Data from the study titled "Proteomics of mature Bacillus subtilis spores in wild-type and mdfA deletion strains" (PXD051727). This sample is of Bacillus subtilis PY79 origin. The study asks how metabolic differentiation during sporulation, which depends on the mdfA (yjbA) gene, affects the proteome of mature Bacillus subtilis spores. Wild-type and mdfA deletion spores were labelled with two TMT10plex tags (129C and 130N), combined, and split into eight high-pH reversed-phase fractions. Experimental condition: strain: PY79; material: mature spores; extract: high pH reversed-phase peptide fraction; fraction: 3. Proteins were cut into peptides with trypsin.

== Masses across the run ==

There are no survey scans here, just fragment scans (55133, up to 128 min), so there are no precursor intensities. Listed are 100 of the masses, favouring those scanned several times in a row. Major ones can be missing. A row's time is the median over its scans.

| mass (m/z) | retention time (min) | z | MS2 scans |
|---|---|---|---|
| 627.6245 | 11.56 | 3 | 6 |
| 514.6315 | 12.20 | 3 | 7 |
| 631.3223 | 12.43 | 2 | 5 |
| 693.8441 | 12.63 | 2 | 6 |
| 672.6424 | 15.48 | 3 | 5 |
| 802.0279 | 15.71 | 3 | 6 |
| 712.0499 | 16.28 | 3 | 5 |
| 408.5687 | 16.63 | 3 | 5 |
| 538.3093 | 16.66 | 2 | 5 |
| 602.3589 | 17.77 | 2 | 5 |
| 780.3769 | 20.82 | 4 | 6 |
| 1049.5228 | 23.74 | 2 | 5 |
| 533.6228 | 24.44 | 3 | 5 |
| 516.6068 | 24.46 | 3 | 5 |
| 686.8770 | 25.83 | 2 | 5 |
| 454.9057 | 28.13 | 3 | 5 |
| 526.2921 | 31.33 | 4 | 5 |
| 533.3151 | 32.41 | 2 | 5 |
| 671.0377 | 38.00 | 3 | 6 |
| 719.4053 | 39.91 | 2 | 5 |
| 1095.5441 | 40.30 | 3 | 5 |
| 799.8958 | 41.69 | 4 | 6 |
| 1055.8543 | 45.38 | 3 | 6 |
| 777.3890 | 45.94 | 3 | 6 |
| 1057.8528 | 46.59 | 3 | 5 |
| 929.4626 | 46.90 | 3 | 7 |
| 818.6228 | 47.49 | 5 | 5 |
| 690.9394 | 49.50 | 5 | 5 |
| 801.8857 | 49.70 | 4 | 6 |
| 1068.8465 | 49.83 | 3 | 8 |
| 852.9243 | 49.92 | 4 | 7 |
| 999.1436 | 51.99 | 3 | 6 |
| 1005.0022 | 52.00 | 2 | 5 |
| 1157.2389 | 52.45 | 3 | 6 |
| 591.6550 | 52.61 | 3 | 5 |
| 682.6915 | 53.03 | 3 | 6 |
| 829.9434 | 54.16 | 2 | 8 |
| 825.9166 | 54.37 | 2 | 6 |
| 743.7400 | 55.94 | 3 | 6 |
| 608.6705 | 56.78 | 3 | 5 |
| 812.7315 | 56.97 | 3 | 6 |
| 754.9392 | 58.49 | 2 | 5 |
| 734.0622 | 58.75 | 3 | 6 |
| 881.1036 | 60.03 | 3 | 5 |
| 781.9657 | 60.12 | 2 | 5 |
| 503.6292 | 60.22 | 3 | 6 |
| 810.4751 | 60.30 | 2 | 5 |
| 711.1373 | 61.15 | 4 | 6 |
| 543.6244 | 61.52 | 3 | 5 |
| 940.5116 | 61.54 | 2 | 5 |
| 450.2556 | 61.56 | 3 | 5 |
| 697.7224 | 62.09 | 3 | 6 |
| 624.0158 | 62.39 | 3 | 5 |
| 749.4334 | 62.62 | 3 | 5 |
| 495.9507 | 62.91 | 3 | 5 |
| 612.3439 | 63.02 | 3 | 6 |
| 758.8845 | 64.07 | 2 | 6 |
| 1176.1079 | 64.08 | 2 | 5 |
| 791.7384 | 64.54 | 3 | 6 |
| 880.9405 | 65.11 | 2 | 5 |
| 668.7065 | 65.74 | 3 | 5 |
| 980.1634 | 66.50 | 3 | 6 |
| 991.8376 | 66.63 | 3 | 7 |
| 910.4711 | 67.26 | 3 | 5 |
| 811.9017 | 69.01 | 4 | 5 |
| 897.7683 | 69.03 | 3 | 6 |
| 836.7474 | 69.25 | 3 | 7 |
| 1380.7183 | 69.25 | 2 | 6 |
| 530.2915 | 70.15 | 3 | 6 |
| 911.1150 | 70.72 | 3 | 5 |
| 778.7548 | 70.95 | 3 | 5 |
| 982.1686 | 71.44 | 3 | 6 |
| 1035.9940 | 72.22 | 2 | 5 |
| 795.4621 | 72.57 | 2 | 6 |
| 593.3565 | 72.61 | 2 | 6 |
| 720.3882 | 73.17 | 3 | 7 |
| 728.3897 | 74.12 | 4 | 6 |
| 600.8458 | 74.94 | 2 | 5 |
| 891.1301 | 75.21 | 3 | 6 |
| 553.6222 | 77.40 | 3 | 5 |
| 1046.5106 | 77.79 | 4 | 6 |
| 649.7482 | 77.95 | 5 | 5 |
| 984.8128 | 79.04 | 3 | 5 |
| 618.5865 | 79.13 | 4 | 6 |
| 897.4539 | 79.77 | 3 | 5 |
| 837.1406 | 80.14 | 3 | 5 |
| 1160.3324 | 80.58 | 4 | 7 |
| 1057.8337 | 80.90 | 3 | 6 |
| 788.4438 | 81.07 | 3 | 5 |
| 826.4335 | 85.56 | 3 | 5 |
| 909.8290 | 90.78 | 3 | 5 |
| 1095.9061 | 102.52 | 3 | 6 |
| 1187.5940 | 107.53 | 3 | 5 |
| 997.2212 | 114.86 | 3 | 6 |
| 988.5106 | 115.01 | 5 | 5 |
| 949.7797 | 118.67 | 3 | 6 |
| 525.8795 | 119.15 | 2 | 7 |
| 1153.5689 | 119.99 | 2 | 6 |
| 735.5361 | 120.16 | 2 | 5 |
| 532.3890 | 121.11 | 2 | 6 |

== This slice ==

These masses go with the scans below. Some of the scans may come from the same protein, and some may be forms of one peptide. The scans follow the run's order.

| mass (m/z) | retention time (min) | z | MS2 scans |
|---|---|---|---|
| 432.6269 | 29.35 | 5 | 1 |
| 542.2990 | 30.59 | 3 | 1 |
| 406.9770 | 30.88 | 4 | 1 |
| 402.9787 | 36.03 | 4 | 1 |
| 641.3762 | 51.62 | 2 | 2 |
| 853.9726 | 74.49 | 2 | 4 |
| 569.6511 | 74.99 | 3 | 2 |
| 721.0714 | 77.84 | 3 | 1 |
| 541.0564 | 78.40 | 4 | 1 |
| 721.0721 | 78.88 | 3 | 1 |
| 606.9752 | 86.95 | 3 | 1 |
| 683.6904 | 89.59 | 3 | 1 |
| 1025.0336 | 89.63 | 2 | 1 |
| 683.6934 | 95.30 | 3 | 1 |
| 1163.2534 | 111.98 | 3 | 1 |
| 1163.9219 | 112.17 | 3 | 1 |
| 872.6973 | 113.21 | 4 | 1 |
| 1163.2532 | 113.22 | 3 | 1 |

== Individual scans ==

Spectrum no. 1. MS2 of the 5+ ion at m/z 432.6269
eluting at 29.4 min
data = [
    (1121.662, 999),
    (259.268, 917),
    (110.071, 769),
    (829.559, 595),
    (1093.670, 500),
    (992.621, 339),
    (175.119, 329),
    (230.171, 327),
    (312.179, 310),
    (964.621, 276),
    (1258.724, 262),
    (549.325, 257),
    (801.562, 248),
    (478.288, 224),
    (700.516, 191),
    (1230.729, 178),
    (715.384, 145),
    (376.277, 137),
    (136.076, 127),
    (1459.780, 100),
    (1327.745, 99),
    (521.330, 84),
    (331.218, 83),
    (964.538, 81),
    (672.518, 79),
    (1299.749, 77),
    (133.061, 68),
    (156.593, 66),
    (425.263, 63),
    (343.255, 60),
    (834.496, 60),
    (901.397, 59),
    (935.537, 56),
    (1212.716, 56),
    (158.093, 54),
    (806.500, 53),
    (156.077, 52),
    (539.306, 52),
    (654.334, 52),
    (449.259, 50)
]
Ranked matches:
1. [TMT6plex]-IK[TMT6plex]EYEHSC[Carbamidomethyl]DNLHR: 99%
Identified fragments:
175.119 y1
312.179 y2
156.593 y2²⁺
425.263 y3
539.306 y4
654.334 y5
901.397 y7
343.255 b1
700.516 b2
829.559 b3
992.621 b4
1121.662 b5
1258.724 b6
449.259 b7³⁺
158.093 y1-NH3
1327.745 b7-H2O
672.518 a2
801.562 a3
964.621 a4
1093.670 a5
1230.729 a6
110.071 imm(H)
136.076 imm(Y)
230.171 whole tag

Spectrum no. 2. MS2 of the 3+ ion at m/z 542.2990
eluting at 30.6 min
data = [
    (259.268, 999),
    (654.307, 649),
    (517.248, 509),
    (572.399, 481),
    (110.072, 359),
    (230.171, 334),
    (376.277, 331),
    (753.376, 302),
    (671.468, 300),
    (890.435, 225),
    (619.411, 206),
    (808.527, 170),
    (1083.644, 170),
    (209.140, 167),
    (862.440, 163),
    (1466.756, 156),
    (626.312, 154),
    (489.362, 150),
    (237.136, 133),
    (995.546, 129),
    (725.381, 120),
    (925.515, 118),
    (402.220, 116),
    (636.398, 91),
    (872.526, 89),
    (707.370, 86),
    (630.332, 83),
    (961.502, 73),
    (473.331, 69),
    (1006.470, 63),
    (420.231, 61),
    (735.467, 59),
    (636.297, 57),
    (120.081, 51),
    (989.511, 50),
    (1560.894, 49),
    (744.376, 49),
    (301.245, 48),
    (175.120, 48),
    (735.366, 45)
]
Ranked matches:
1. [TMT6plex]-GDN[Deamidated]HVHVM[Oxidation]IK[TMT6plex]: 99%
Identified fragments:
376.277 y1
489.362 y2
636.398 y3
735.467 y4
872.526 y5
402.220 b2
517.248 b3
654.307 b4
753.376 b5
890.435 b6
989.511 b7
572.399 y3-CH4SO
671.468 y4-CH4SO
808.527 y5-CH4SO
636.297 b4-H2O
735.366 b5-H2O
626.312 a4
725.381 a5
862.440 a6
209.140 internal HV-CO
237.136 internal HV
110.072 imm(H)
230.171 whole tag

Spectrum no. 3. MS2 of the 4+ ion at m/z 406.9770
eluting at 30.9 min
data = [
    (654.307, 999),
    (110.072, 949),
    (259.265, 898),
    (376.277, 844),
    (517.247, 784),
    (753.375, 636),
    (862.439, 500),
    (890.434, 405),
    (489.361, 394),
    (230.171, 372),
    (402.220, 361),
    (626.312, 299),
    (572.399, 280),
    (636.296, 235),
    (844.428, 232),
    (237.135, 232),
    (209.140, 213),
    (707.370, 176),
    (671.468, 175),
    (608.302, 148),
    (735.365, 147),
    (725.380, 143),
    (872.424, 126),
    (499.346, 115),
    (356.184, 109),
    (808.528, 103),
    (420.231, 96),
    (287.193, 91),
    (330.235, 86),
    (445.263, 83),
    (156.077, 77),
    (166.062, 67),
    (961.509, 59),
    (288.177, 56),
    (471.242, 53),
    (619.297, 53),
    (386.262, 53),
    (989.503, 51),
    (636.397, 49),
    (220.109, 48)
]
The same neutral mass as scan 2, at another charge and at about the same time. Recurring here: scan 2's b3, b4, b5, b6, b7, y1, y2 and y3.
Ranked matches:
1. [TMT6plex]-GDN[Deamidated]HVHVM[Oxidation]IK[TMT6plex]: 99%
Identified fragments:
376.277 y1
489.361 y2
636.397 y3
287.193 b1
402.220 b2
517.247 b3
654.307 b4
753.375 b5
890.434 b6
989.503 b7
572.399 y3-CH4SO
671.468 y4-CH4SO
808.528 y5-CH4SO
636.296 b4-H2O
735.365 b5-H2O
872.424 b6-H2O
626.312 a4
725.380 a5
862.439 a6
961.509 a7
209.140 internal HV-CO
237.135 internal HV
110.072 imm(H)
230.171 whole tag

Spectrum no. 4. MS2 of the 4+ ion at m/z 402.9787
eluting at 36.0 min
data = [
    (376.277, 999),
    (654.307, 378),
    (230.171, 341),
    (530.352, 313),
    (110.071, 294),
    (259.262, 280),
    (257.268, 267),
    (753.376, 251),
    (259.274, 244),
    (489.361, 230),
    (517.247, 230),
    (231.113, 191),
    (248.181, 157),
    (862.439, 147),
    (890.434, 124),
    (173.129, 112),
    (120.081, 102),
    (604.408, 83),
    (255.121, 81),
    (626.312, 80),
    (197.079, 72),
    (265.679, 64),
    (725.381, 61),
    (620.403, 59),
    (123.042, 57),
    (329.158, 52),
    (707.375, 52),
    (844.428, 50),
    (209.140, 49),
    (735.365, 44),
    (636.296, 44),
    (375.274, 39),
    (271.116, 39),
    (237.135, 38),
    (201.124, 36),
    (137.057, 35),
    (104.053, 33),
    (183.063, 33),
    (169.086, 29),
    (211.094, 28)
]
Relative to scan 2, the neutral mass is about 15.99 Da lighter. Shared peaks include that scan's b3, b4, b5, b6, y1 and y2. Shifted by that mass: that scan's y3 to 620.403.
Ranked matches:
1. [TMT6plex]-GDN[Deamidated]HVHVMIK[TMT6plex]: 95%
Identified fragments:
376.277 y1
489.361 y2
620.403 y3
517.247 b3
654.307 b4
753.376 b5
890.434 b6
636.296 b4-H2O
735.365 b5-H2O
626.312 a4
725.381 a5
862.439 a6
209.140 internal HV-CO
237.135 internal HV
104.053 imm(M)
110.071 imm(H)
230.171 whole tag

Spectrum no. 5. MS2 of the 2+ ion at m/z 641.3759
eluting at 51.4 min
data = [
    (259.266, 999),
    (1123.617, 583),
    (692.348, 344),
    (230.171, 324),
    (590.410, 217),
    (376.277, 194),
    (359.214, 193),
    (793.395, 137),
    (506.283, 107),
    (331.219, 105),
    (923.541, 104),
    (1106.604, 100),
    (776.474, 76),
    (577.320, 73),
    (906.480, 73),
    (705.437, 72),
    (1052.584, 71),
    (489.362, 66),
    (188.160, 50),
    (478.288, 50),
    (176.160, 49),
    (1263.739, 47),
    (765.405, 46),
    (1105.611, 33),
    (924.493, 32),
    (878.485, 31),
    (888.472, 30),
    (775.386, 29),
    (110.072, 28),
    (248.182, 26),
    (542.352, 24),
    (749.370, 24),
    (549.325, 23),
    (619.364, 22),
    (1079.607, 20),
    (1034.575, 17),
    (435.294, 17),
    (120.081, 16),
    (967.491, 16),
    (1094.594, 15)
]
Ranked matches:
1. [TMT6plex]-EFADTLK[TMT6plex]: 99%
Identified fragments:
376.277 y1
489.362 y2
590.410 y3
705.437 y4
776.474 y5
923.541 y6
359.214 b1
506.283 b2
577.320 b3
692.348 b4
793.395 b5
906.480 b6
775.386 b5-H2O
888.472 b6-H2O
331.219 a1
478.288 a2
549.325 a3
765.405 a5
878.485 a6
120.081 imm(F)
230.171 whole tag

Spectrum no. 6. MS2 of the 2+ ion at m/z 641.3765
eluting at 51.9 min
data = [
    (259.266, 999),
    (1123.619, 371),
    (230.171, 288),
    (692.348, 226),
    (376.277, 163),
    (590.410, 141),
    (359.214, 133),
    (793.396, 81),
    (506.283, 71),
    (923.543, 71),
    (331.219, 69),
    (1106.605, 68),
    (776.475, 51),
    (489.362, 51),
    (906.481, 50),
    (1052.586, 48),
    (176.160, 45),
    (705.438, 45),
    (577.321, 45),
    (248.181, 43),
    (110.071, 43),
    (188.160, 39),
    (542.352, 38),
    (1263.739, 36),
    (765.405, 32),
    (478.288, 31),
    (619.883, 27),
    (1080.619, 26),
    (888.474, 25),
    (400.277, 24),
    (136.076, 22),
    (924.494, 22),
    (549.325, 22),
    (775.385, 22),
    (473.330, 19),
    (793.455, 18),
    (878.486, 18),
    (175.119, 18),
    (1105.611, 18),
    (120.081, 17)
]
Same precursor as scan 5. The peaks in common include scan 5's b5, b6, y1, y2, y3, y4, y5 and y6.
Ranked matches:
1. [TMT6plex]-EFADTLK[TMT6plex]: 99%
Identified fragments:
376.277 y1
489.362 y2
590.410 y3
705.438 y4
776.475 y5
923.543 y6
359.214 b1
506.283 b2
577.321 b3
692.348 b4
793.396 b5
906.481 b6
775.385 b5-H2O
888.474 b6-H2O
331.219 a1
478.288 a2
549.325 a3
765.405 a5
878.486 a6
120.081 imm(F)
230.171 whole tag

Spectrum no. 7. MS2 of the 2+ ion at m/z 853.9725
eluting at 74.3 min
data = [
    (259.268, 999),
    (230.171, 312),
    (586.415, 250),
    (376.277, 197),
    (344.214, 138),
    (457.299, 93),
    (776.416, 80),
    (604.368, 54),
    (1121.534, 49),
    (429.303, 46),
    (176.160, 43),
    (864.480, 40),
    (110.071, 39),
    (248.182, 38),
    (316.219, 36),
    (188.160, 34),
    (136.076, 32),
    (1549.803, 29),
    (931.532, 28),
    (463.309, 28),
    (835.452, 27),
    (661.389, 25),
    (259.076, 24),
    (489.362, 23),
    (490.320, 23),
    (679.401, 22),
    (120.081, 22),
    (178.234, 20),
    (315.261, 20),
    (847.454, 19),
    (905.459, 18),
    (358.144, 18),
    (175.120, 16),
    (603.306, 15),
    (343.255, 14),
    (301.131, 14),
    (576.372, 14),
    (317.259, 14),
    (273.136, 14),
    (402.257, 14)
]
Ranked matches:
1. [TMT6plex]-NLFGN[Deamidated]ETDPIK[TMT6plex]: 99%
Identified fragments:
376.277 y1
489.362 y2
586.415 y3
931.532 y6
344.214 b1
457.299 b2
604.368 b3
661.389 b4
776.416 b5
905.459 b6
1121.534 b8
316.219 a1
429.303 a2
576.372 a3
120.081 imm(F)
230.171 whole tag

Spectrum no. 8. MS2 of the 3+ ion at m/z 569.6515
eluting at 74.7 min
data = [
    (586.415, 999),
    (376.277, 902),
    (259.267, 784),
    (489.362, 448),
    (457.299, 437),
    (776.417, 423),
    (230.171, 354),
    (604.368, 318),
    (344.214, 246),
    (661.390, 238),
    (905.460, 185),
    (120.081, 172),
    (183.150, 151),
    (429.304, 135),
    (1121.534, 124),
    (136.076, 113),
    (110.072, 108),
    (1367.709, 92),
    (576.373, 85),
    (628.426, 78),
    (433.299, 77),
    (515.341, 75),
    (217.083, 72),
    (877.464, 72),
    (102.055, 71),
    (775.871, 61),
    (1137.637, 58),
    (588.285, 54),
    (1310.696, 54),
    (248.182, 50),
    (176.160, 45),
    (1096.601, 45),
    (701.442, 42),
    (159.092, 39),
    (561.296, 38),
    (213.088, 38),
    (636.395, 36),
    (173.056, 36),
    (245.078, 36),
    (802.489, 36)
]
The same neutral mass as scan 7, in a different charge state and at about the same time. The peaks in common include scan 7's b3, b4, b5, b6, b8, y1, y2 and y3.
Ranked matches:
1. [TMT6plex]-NLFGN[Deamidated]ETDPIK[TMT6plex]: 99%
Identified fragments:
376.277 y1
489.362 y2
586.415 y3
701.442 y4
802.489 y5
344.214 b1
457.299 b2
604.368 b3
661.390 b4
776.417 b5
905.460 b6
1121.534 b8
429.304 a2
576.373 a3
877.464 a6
173.056 internal GN[Deamidated]
213.088 internal DP
217.083 internal TD
245.078 internal N[Deamidated]E
102.055 imm(E)
120.081 imm(F)
230.171 whole tag

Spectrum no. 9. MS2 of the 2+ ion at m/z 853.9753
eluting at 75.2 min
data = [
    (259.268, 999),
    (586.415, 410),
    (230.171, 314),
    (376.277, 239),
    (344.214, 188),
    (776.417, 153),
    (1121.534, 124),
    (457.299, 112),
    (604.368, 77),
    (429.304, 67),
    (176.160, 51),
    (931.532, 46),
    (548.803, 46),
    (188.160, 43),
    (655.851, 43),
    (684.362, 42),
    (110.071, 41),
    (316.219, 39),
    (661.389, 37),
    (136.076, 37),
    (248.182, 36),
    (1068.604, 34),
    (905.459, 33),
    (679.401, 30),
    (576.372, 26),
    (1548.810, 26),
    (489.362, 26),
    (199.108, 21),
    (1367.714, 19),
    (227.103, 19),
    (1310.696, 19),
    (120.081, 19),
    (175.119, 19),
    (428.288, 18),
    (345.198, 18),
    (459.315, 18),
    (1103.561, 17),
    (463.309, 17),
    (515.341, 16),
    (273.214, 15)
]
Same neutral mass as scan 8, in a different charge state and at about the same time. Recurring here: scan 8's b3, b4, b5, b6, b8, y1, y2 and y3.
Ranked matches:
1. [TMT6plex]-NLFGN[Deamidated]ETDPIK[TMT6plex]: 99%
Identified fragments:
376.277 y1
489.362 y2
586.415 y3
931.532 y6
344.214 b1
457.299 b2
604.368 b3
661.389 b4
776.417 b5
905.459 b6
1121.534 b8
316.219 a1
429.304 a2
576.372 a3
120.081 imm(F)
230.171 whole tag

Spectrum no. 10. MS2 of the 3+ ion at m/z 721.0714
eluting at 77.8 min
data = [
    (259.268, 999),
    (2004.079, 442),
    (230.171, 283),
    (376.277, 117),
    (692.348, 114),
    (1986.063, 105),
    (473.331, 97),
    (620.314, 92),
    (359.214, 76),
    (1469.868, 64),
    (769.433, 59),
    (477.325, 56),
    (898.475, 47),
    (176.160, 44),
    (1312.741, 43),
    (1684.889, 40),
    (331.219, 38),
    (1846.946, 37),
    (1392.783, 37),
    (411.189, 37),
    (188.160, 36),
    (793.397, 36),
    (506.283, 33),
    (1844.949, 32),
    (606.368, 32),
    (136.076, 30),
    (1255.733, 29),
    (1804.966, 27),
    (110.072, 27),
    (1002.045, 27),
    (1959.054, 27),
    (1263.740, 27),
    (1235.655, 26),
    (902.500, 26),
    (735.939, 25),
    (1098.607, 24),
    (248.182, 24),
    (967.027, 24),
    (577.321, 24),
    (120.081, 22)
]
Against scan 6, the neutral mass is about 879.45 Da heavier. The peaks in common include that scan's b1, b2, b3, b4, b5 and y1. Shifted by that mass: scan 6's y3 to 1469.868 (y8 here).
Ranked matches:
1. [TMT6plex]-EFADTLK[TMT6plex]EYETK[TMT6plex]: 99%
Identified fragments:
376.277 y1
477.325 y2
606.368 y3
769.433 y4
898.475 y5
1255.733 y6
1469.868 y8
359.214 b1
506.283 b2
577.321 b3
692.348 b4
793.397 b5
1263.740 b7
1392.783 b8
1684.889 b10
331.219 a1
120.081 imm(F)
136.076 imm(Y)
230.171 whole tag

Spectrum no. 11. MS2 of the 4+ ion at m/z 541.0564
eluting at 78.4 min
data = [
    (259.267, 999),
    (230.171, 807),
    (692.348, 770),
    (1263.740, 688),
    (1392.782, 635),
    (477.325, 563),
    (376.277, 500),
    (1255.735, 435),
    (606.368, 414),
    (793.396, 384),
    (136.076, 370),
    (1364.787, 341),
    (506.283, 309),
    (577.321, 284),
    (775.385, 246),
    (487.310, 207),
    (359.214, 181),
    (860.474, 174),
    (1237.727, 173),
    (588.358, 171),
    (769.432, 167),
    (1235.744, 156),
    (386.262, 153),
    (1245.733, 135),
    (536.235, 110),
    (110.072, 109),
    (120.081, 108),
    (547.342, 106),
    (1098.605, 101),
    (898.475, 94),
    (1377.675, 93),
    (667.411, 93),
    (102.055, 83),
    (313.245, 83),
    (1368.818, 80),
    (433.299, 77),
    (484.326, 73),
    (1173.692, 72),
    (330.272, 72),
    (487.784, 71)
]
The same neutral mass as scan 10, in a different charge state. Recurring here: that scan's b7, b8, y1, y2, y3, y4, y5 and y6.
Ranked matches:
1. [TMT6plex]-EFADTLK[TMT6plex]EYETK[TMT6plex]: 99%
Identified fragments:
376.277 y1
477.325 y2
606.368 y3
769.432 y4
898.475 y5
1255.735 y6
1368.818 y7
359.214 b1
506.283 b2
577.321 b3
692.348 b4
793.396 b5
1263.740 b7
1392.782 b8
588.358 y3-H2O
1237.727 y6-H2O
775.385 b5-H2O
1245.733 b7-H2O
1235.744 a7
1364.787 a8
487.310 internal K[TMT6plex]E
102.055 imm(E)
120.081 imm(F)
136.076 imm(Y)
230.171 whole tag

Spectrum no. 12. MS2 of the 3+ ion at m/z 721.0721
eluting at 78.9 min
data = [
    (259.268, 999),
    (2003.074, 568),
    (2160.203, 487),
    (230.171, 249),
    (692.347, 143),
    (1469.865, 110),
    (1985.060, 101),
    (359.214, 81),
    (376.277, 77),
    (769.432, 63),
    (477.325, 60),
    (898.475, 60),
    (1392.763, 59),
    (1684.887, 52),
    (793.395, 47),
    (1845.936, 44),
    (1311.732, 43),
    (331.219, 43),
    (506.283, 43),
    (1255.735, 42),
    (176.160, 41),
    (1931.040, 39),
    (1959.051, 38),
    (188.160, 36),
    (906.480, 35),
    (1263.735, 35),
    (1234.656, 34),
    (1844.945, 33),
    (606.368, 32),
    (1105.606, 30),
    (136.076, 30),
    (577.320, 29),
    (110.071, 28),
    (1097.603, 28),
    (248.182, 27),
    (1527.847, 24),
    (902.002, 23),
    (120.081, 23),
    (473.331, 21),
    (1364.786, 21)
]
Same neutral mass as scan 11, at another charge and at about the same time. Shared peaks include scan 11's b5, b7, y1, y2, y3, y4, y5 and y6.
Ranked matches:
1. [TMT6plex]-EFADTLK[TMT6plex]EYETK[TMT6plex]: 99%
Identified fragments:
376.277 y1
477.325 y2
606.368 y3
769.432 y4
898.475 y5
1255.735 y6
1469.865 y8
902.002 y11²⁺
359.214 b1
506.283 b2
577.320 b3
692.347 b4
793.395 b5
906.480 b6
1263.735 b7
1684.887 b10
331.219 a1
120.081 imm(F)
136.076 imm(Y)
230.171 whole tag

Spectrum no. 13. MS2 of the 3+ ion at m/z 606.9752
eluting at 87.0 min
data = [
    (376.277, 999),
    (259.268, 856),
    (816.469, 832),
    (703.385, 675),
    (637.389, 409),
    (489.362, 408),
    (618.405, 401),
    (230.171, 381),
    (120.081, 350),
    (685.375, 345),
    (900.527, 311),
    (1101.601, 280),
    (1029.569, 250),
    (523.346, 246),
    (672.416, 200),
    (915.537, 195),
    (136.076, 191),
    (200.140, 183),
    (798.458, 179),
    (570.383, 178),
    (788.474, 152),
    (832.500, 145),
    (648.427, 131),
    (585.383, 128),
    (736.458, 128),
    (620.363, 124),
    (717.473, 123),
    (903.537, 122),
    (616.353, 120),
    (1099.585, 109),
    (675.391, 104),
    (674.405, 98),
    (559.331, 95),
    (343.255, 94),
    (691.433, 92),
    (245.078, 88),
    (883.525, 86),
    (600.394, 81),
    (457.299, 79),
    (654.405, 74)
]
Ranked matches:
1. NIDETAEYFVNFK[TMT6plex]: 90%
Identified fragments:
376.277 y1
523.346 y2
637.389 y3
736.458 y4
883.525 y5
620.363 y3-NH3
1029.569 y6-NH3
200.140 a2
120.081 imm(F)
136.076 imm(Y)
230.171 whole tag

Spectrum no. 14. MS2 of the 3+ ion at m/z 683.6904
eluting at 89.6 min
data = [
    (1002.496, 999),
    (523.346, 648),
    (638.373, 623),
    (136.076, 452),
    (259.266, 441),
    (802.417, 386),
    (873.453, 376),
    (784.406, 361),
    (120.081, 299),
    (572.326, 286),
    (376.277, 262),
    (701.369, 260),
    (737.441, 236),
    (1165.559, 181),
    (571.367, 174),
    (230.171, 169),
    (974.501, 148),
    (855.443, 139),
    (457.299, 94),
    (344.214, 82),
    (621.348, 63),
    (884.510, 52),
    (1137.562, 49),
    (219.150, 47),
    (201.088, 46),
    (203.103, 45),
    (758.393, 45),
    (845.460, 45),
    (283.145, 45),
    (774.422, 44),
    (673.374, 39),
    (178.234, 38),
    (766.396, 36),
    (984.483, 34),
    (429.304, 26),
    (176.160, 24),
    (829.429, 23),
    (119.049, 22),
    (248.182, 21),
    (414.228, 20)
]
Ranked matches:
1. [TMT6plex]-NIDETAEYFVN[Deamidated]FK[TMT6plex]: 99%
Identified fragments:
376.277 y1
523.346 y2
638.373 y3
737.441 y4
884.510 y5
344.214 b1
457.299 b2
572.326 b3
701.369 b4
802.417 b5
873.453 b6
1002.496 b7
1165.559 b8
621.348 y3-NH3
784.406 b5-H2O
855.443 b6-H2O
984.483 b7-H2O
429.304 a2
673.374 a4
774.422 a5
845.460 a6
974.501 a7
1137.562 a8
201.088 internal AE
120.081 imm(F)
136.076 imm(Y)
230.171 whole tag

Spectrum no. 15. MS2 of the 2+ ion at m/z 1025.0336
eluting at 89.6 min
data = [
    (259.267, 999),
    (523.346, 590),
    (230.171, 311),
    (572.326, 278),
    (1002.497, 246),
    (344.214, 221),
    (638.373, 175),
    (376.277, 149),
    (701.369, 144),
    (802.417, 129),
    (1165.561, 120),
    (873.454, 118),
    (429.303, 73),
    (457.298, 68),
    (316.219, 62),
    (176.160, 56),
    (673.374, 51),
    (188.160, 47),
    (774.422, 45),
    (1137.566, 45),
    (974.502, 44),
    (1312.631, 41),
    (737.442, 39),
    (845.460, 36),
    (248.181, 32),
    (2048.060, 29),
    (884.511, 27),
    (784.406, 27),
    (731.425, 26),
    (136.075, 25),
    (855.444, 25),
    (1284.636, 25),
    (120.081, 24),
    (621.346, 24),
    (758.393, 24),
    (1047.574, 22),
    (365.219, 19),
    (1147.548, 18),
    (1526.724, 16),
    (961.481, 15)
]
The same neutral mass as scan 14, in a different charge state and at about the same time. The peaks in common include scan 14's b6, b7, b8, y1, y2, y3, y4 and y5.
Ranked matches:
1. [TMT6plex]-NIDETAEYFVN[Deamidated]FK[TMT6plex]: 99%
Identified fragments:
376.277 y1
523.346 y2
638.373 y3
737.442 y4
884.511 y5
1047.574 y6
344.214 b1
457.298 b2
572.326 b3
701.369 b4
802.417 b5
873.454 b6
1002.497 b7
1165.561 b8
1312.631 b9
1526.724 b11
621.346 y3-NH3
784.406 b5-H2O
855.444 b6-H2O
1147.548 b8-H2O
316.219 a1
429.303 a2
673.374 a4
774.422 a5
845.460 a6
974.502 a7
1137.566 a8
1284.636 a9
120.081 imm(F)
136.075 imm(Y)
230.171 whole tag

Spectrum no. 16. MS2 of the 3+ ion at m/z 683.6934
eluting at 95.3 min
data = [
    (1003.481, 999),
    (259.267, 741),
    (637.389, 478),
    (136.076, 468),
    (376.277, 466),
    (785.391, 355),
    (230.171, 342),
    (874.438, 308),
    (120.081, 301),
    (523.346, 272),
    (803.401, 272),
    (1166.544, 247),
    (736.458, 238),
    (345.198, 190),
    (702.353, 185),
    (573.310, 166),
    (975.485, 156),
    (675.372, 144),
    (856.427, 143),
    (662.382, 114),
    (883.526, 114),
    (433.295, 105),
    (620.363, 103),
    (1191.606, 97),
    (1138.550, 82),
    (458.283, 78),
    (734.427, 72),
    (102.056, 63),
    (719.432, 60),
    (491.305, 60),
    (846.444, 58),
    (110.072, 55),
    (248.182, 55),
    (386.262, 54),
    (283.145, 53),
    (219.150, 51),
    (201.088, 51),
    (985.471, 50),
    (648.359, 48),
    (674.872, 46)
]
Compared with scan 13, the neutral mass is about 230.15 Da heavier. Shared peaks include that scan's y1, y2, y3, y4 and y5.
Ranked matches:
1. [TMT6plex]-N[Deamidated]IDETAEYFVNFK[TMT6plex]: 99%
Identified fragments:
376.277 y1
523.346 y2
637.389 y3
736.458 y4
883.526 y5
345.198 b1
458.283 b2
573.310 b3
702.353 b4
803.401 b5
874.438 b6
1003.481 b7
1166.544 b8
620.363 y3-NH3
719.432 y4-NH3
785.391 b5-H2O
856.427 b6-H2O
985.471 b7-H2O
846.444 a6
975.485 a7
1138.550 a8
201.088 internal AE
102.056 imm(E)
120.081 imm(F)
136.076 imm(Y)
230.171 whole tag

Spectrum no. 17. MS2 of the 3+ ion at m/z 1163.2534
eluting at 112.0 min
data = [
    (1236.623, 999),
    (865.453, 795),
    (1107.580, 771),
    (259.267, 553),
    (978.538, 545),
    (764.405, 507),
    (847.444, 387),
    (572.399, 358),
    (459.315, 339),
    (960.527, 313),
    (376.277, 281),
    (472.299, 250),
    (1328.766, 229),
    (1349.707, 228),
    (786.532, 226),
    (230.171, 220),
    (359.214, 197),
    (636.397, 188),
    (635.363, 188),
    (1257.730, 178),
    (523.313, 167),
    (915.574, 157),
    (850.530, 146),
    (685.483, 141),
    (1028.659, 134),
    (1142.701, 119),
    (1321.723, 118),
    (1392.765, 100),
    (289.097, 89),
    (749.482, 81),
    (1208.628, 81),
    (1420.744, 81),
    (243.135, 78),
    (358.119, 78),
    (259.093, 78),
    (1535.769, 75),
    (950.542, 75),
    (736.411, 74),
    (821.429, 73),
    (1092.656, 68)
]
Ranked matches:
1. [TMT6plex]-EIYETLEEIADSC[Carbamidomethyl]QSVANNLETIIM[Oxidation]K[TMT6plex]: 99%
Identified fragments:
376.277 y1
523.313 y2
636.397 y3
749.482 y4
850.530 y5
1092.656 y7
359.214 b1
472.299 b2
635.363 b3
764.405 b4
865.453 b5
978.538 b6
1107.580 b7
1236.623 b8
1349.707 b9
1420.744 b10
1535.769 b11
459.315 y2-CH4SO
572.399 y3-CH4SO
685.483 y4-CH4SO
786.532 y5-CH4SO
915.574 y6-CH4SO
1028.659 y7-CH4SO
1142.701 y8-CH4SO
847.444 b5-H2O
960.527 b6-H2O
736.411 a4
950.542 a6
1208.628 a8
243.135 internal LE
259.093 internal EE
289.097 internal C[Carbamidomethyl]Q
230.171 whole tag

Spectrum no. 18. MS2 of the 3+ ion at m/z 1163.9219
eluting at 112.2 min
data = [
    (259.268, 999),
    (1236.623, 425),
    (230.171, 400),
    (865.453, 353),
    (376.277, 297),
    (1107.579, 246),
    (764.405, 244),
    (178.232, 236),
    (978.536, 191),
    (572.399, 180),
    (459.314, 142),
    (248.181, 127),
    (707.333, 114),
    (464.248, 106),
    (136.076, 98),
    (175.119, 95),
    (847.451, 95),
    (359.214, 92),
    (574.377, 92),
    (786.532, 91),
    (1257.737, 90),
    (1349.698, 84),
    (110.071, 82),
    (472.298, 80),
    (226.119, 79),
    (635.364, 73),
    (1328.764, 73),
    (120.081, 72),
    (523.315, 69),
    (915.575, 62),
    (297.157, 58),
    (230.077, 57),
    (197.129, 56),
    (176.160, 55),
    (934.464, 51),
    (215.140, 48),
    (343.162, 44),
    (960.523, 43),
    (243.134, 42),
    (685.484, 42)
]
Ranked matches:
1. [TMT6plex]-EIYETLEEIADSC[Carbamidomethyl]QSVAN[Deamidated]NLETIIM[Oxidation]K[TMT6plex] as its M+1 isotope: 65%
2. [TMT6plex]-EIYETLEEIADSC[Carbamidomethyl]Q[Deamidated]SVANNLETIIM[Oxidation]K[TMT6plex] as its M+1 isotope: 20%
Identified fragments under the best match:
376.277 y1
523.315 y2
359.214 b1
472.298 b2
635.364 b3
764.405 b4
865.453 b5
978.536 b6
1107.579 b7
1236.623 b8
1349.698 b9
459.314 y2-CH4SO
572.399 y3-CH4SO
685.484 y4-CH4SO
786.532 y5-CH4SO
915.575 y6-CH4SO
1328.764 y10-CH4SO
960.523 b6-H2O
197.129 internal TL-H2O
215.140 internal TL
230.077 internal N[Deamidated]N
243.134 internal LE
343.162 internal N[Deamidated]NL
136.076 imm(Y)
230.171 whole tag

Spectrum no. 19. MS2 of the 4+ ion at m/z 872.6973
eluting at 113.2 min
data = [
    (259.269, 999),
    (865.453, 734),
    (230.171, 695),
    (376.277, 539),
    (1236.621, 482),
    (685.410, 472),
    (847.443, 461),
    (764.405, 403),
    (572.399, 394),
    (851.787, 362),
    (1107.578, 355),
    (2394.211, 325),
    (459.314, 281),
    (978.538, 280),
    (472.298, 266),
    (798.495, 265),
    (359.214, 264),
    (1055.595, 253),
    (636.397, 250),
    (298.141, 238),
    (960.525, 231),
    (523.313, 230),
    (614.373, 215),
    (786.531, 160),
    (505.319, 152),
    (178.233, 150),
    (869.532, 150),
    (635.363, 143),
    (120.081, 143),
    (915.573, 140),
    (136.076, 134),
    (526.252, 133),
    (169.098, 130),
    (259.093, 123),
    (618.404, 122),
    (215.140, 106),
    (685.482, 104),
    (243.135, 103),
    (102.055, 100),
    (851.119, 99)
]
Same neutral mass as scan 17, at another charge. Recurring here: scan 17's b4, b5, b6, b7, b8, y1, y2 and y3.
Ranked matches:
1. [TMT6plex]-EIYETLEEIADSC[Carbamidomethyl]QSVANNLETIIM[Oxidation]K[TMT6plex]: 90%
Identified fragments:
376.277 y1
523.313 y2
636.397 y3
359.214 b1
472.298 b2
635.363 b3
764.405 b4
865.453 b5
978.538 b6
1107.578 b7
1236.621 b8
459.314 y2-CH4SO
572.399 y3-CH4SO
685.482 y4-CH4SO
786.531 y5-CH4SO
915.573 y6-CH4SO
847.443 b5-H2O
960.525 b6-H2O
215.140 internal TL
243.135 internal LE
259.093 internal EE
102.055 imm(E)
136.076 imm(Y)
230.171 whole tag

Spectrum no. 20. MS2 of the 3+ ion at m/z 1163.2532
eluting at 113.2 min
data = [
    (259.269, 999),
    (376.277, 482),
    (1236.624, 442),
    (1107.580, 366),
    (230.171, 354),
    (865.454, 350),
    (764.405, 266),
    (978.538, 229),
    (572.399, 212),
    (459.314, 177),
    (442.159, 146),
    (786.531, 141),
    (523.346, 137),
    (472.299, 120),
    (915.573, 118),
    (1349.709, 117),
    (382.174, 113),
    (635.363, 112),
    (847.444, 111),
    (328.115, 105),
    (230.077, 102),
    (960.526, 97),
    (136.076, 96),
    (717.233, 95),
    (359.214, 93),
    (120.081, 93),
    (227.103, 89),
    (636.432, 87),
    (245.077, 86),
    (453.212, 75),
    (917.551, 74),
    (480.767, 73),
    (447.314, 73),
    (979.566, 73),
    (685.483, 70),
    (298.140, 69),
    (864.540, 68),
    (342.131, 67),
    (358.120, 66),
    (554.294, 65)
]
The same precursor as scan 17. The peaks in common include that scan's b3, b4, b5, b6, b7, b8, b9 and y1.
Ranked matches:
1. [TMT6plex]-EIYETLEEIADSC[Carbamidomethyl]QSVANNLETIIM[Oxidation]K[TMT6plex]: 90%
Identified fragments:
376.277 y1
979.566 y6
359.214 b1
472.299 b2
635.363 b3
764.405 b4
865.454 b5
978.538 b6
1107.580 b7
1236.624 b8
1349.709 b9
459.314 y2-CH4SO
572.399 y3-CH4SO
685.483 y4-CH4SO
786.531 y5-CH4SO
915.573 y6-CH4SO
847.444 b5-H2O
960.526 b6-H2O
136.076 imm(Y)
230.171 whole tag

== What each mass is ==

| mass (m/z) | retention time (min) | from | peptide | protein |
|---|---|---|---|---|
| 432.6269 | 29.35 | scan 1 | [TMT6plex]-IK[TMT6plex]EYEHSC[Carbamidomethyl]DNLHR | ykaA |
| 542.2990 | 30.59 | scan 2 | [TMT6plex]-GDN[Deamidated]HVHVM[Oxidation]IK[TMT6plex] | ykaA |
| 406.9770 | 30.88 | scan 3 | [TMT6plex]-GDN[Deamidated]HVHVM[Oxidation]IK[TMT6plex] | ykaA |
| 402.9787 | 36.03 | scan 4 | [TMT6plex]-GDN[Deamidated]HVHVMIK[TMT6plex] | ykaA |
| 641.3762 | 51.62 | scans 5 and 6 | [TMT6plex]-EFADTLK[TMT6plex] | ykaA |
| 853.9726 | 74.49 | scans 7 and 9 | [TMT6plex]-NLFGN[Deamidated]ETDPIK[TMT6plex] | ykaA |
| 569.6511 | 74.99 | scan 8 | [TMT6plex]-NLFGN[Deamidated]ETDPIK[TMT6plex] | ykaA |
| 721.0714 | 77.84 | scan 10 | [TMT6plex]-EFADTLK[TMT6plex]EYETK[TMT6plex] | ykaA |
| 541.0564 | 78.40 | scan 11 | [TMT6plex]-EFADTLK[TMT6plex]EYETK[TMT6plex] | ykaA |
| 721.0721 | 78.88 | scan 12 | [TMT6plex]-EFADTLK[TMT6plex]EYETK[TMT6plex] | ykaA |
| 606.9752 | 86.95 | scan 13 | NIDETAEYFVNFK[TMT6plex] | ykaA |
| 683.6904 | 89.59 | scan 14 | [TMT6plex]-NIDETAEYFVN[Deamidated]FK[TMT6plex] | ykaA |
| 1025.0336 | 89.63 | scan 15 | [TMT6plex]-NIDETAEYFVN[Deamidated]FK[TMT6plex] | ykaA |
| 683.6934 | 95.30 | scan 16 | [TMT6plex]-N[Deamidated]IDETAEYFVNFK[TMT6plex] | ykaA |
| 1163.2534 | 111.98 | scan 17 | [TMT6plex]-EIYETLEEIADSC[Carbamidomethyl]QSVANNLETIIM[Oxidation]K[TMT6plex] | ykaA |
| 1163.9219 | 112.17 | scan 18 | [TMT6plex]-EIYETLEEIADSC[Carbamidomethyl]QSVAN[Deamidated]NLETIIM[Oxidation]K[TMT6plex] as its M+1 isotope (uncertain) | ykaA |
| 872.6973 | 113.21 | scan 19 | [TMT6plex]-EIYETLEEIADSC[Carbamidomethyl]QSVANNLETIIM[Oxidation]K[TMT6plex] | ykaA |
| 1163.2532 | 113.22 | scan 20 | [TMT6plex]-EIYETLEEIADSC[Carbamidomethyl]QSVANNLETIIM[Oxidation]K[TMT6plex] | ykaA |

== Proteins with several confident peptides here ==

- Scans 1, 2, 3, 4, 5, 6, 7, 8, 9, 10, 11, 12, 13, 14, 15, 16, 17, 18, 19 and 20: 7 peptides of UPF0111 protein YkaA (ykaA, O34454). These scans cover residues 19-31, 40-61, 145-157, 162-172 and 178-203 of its 205 residues.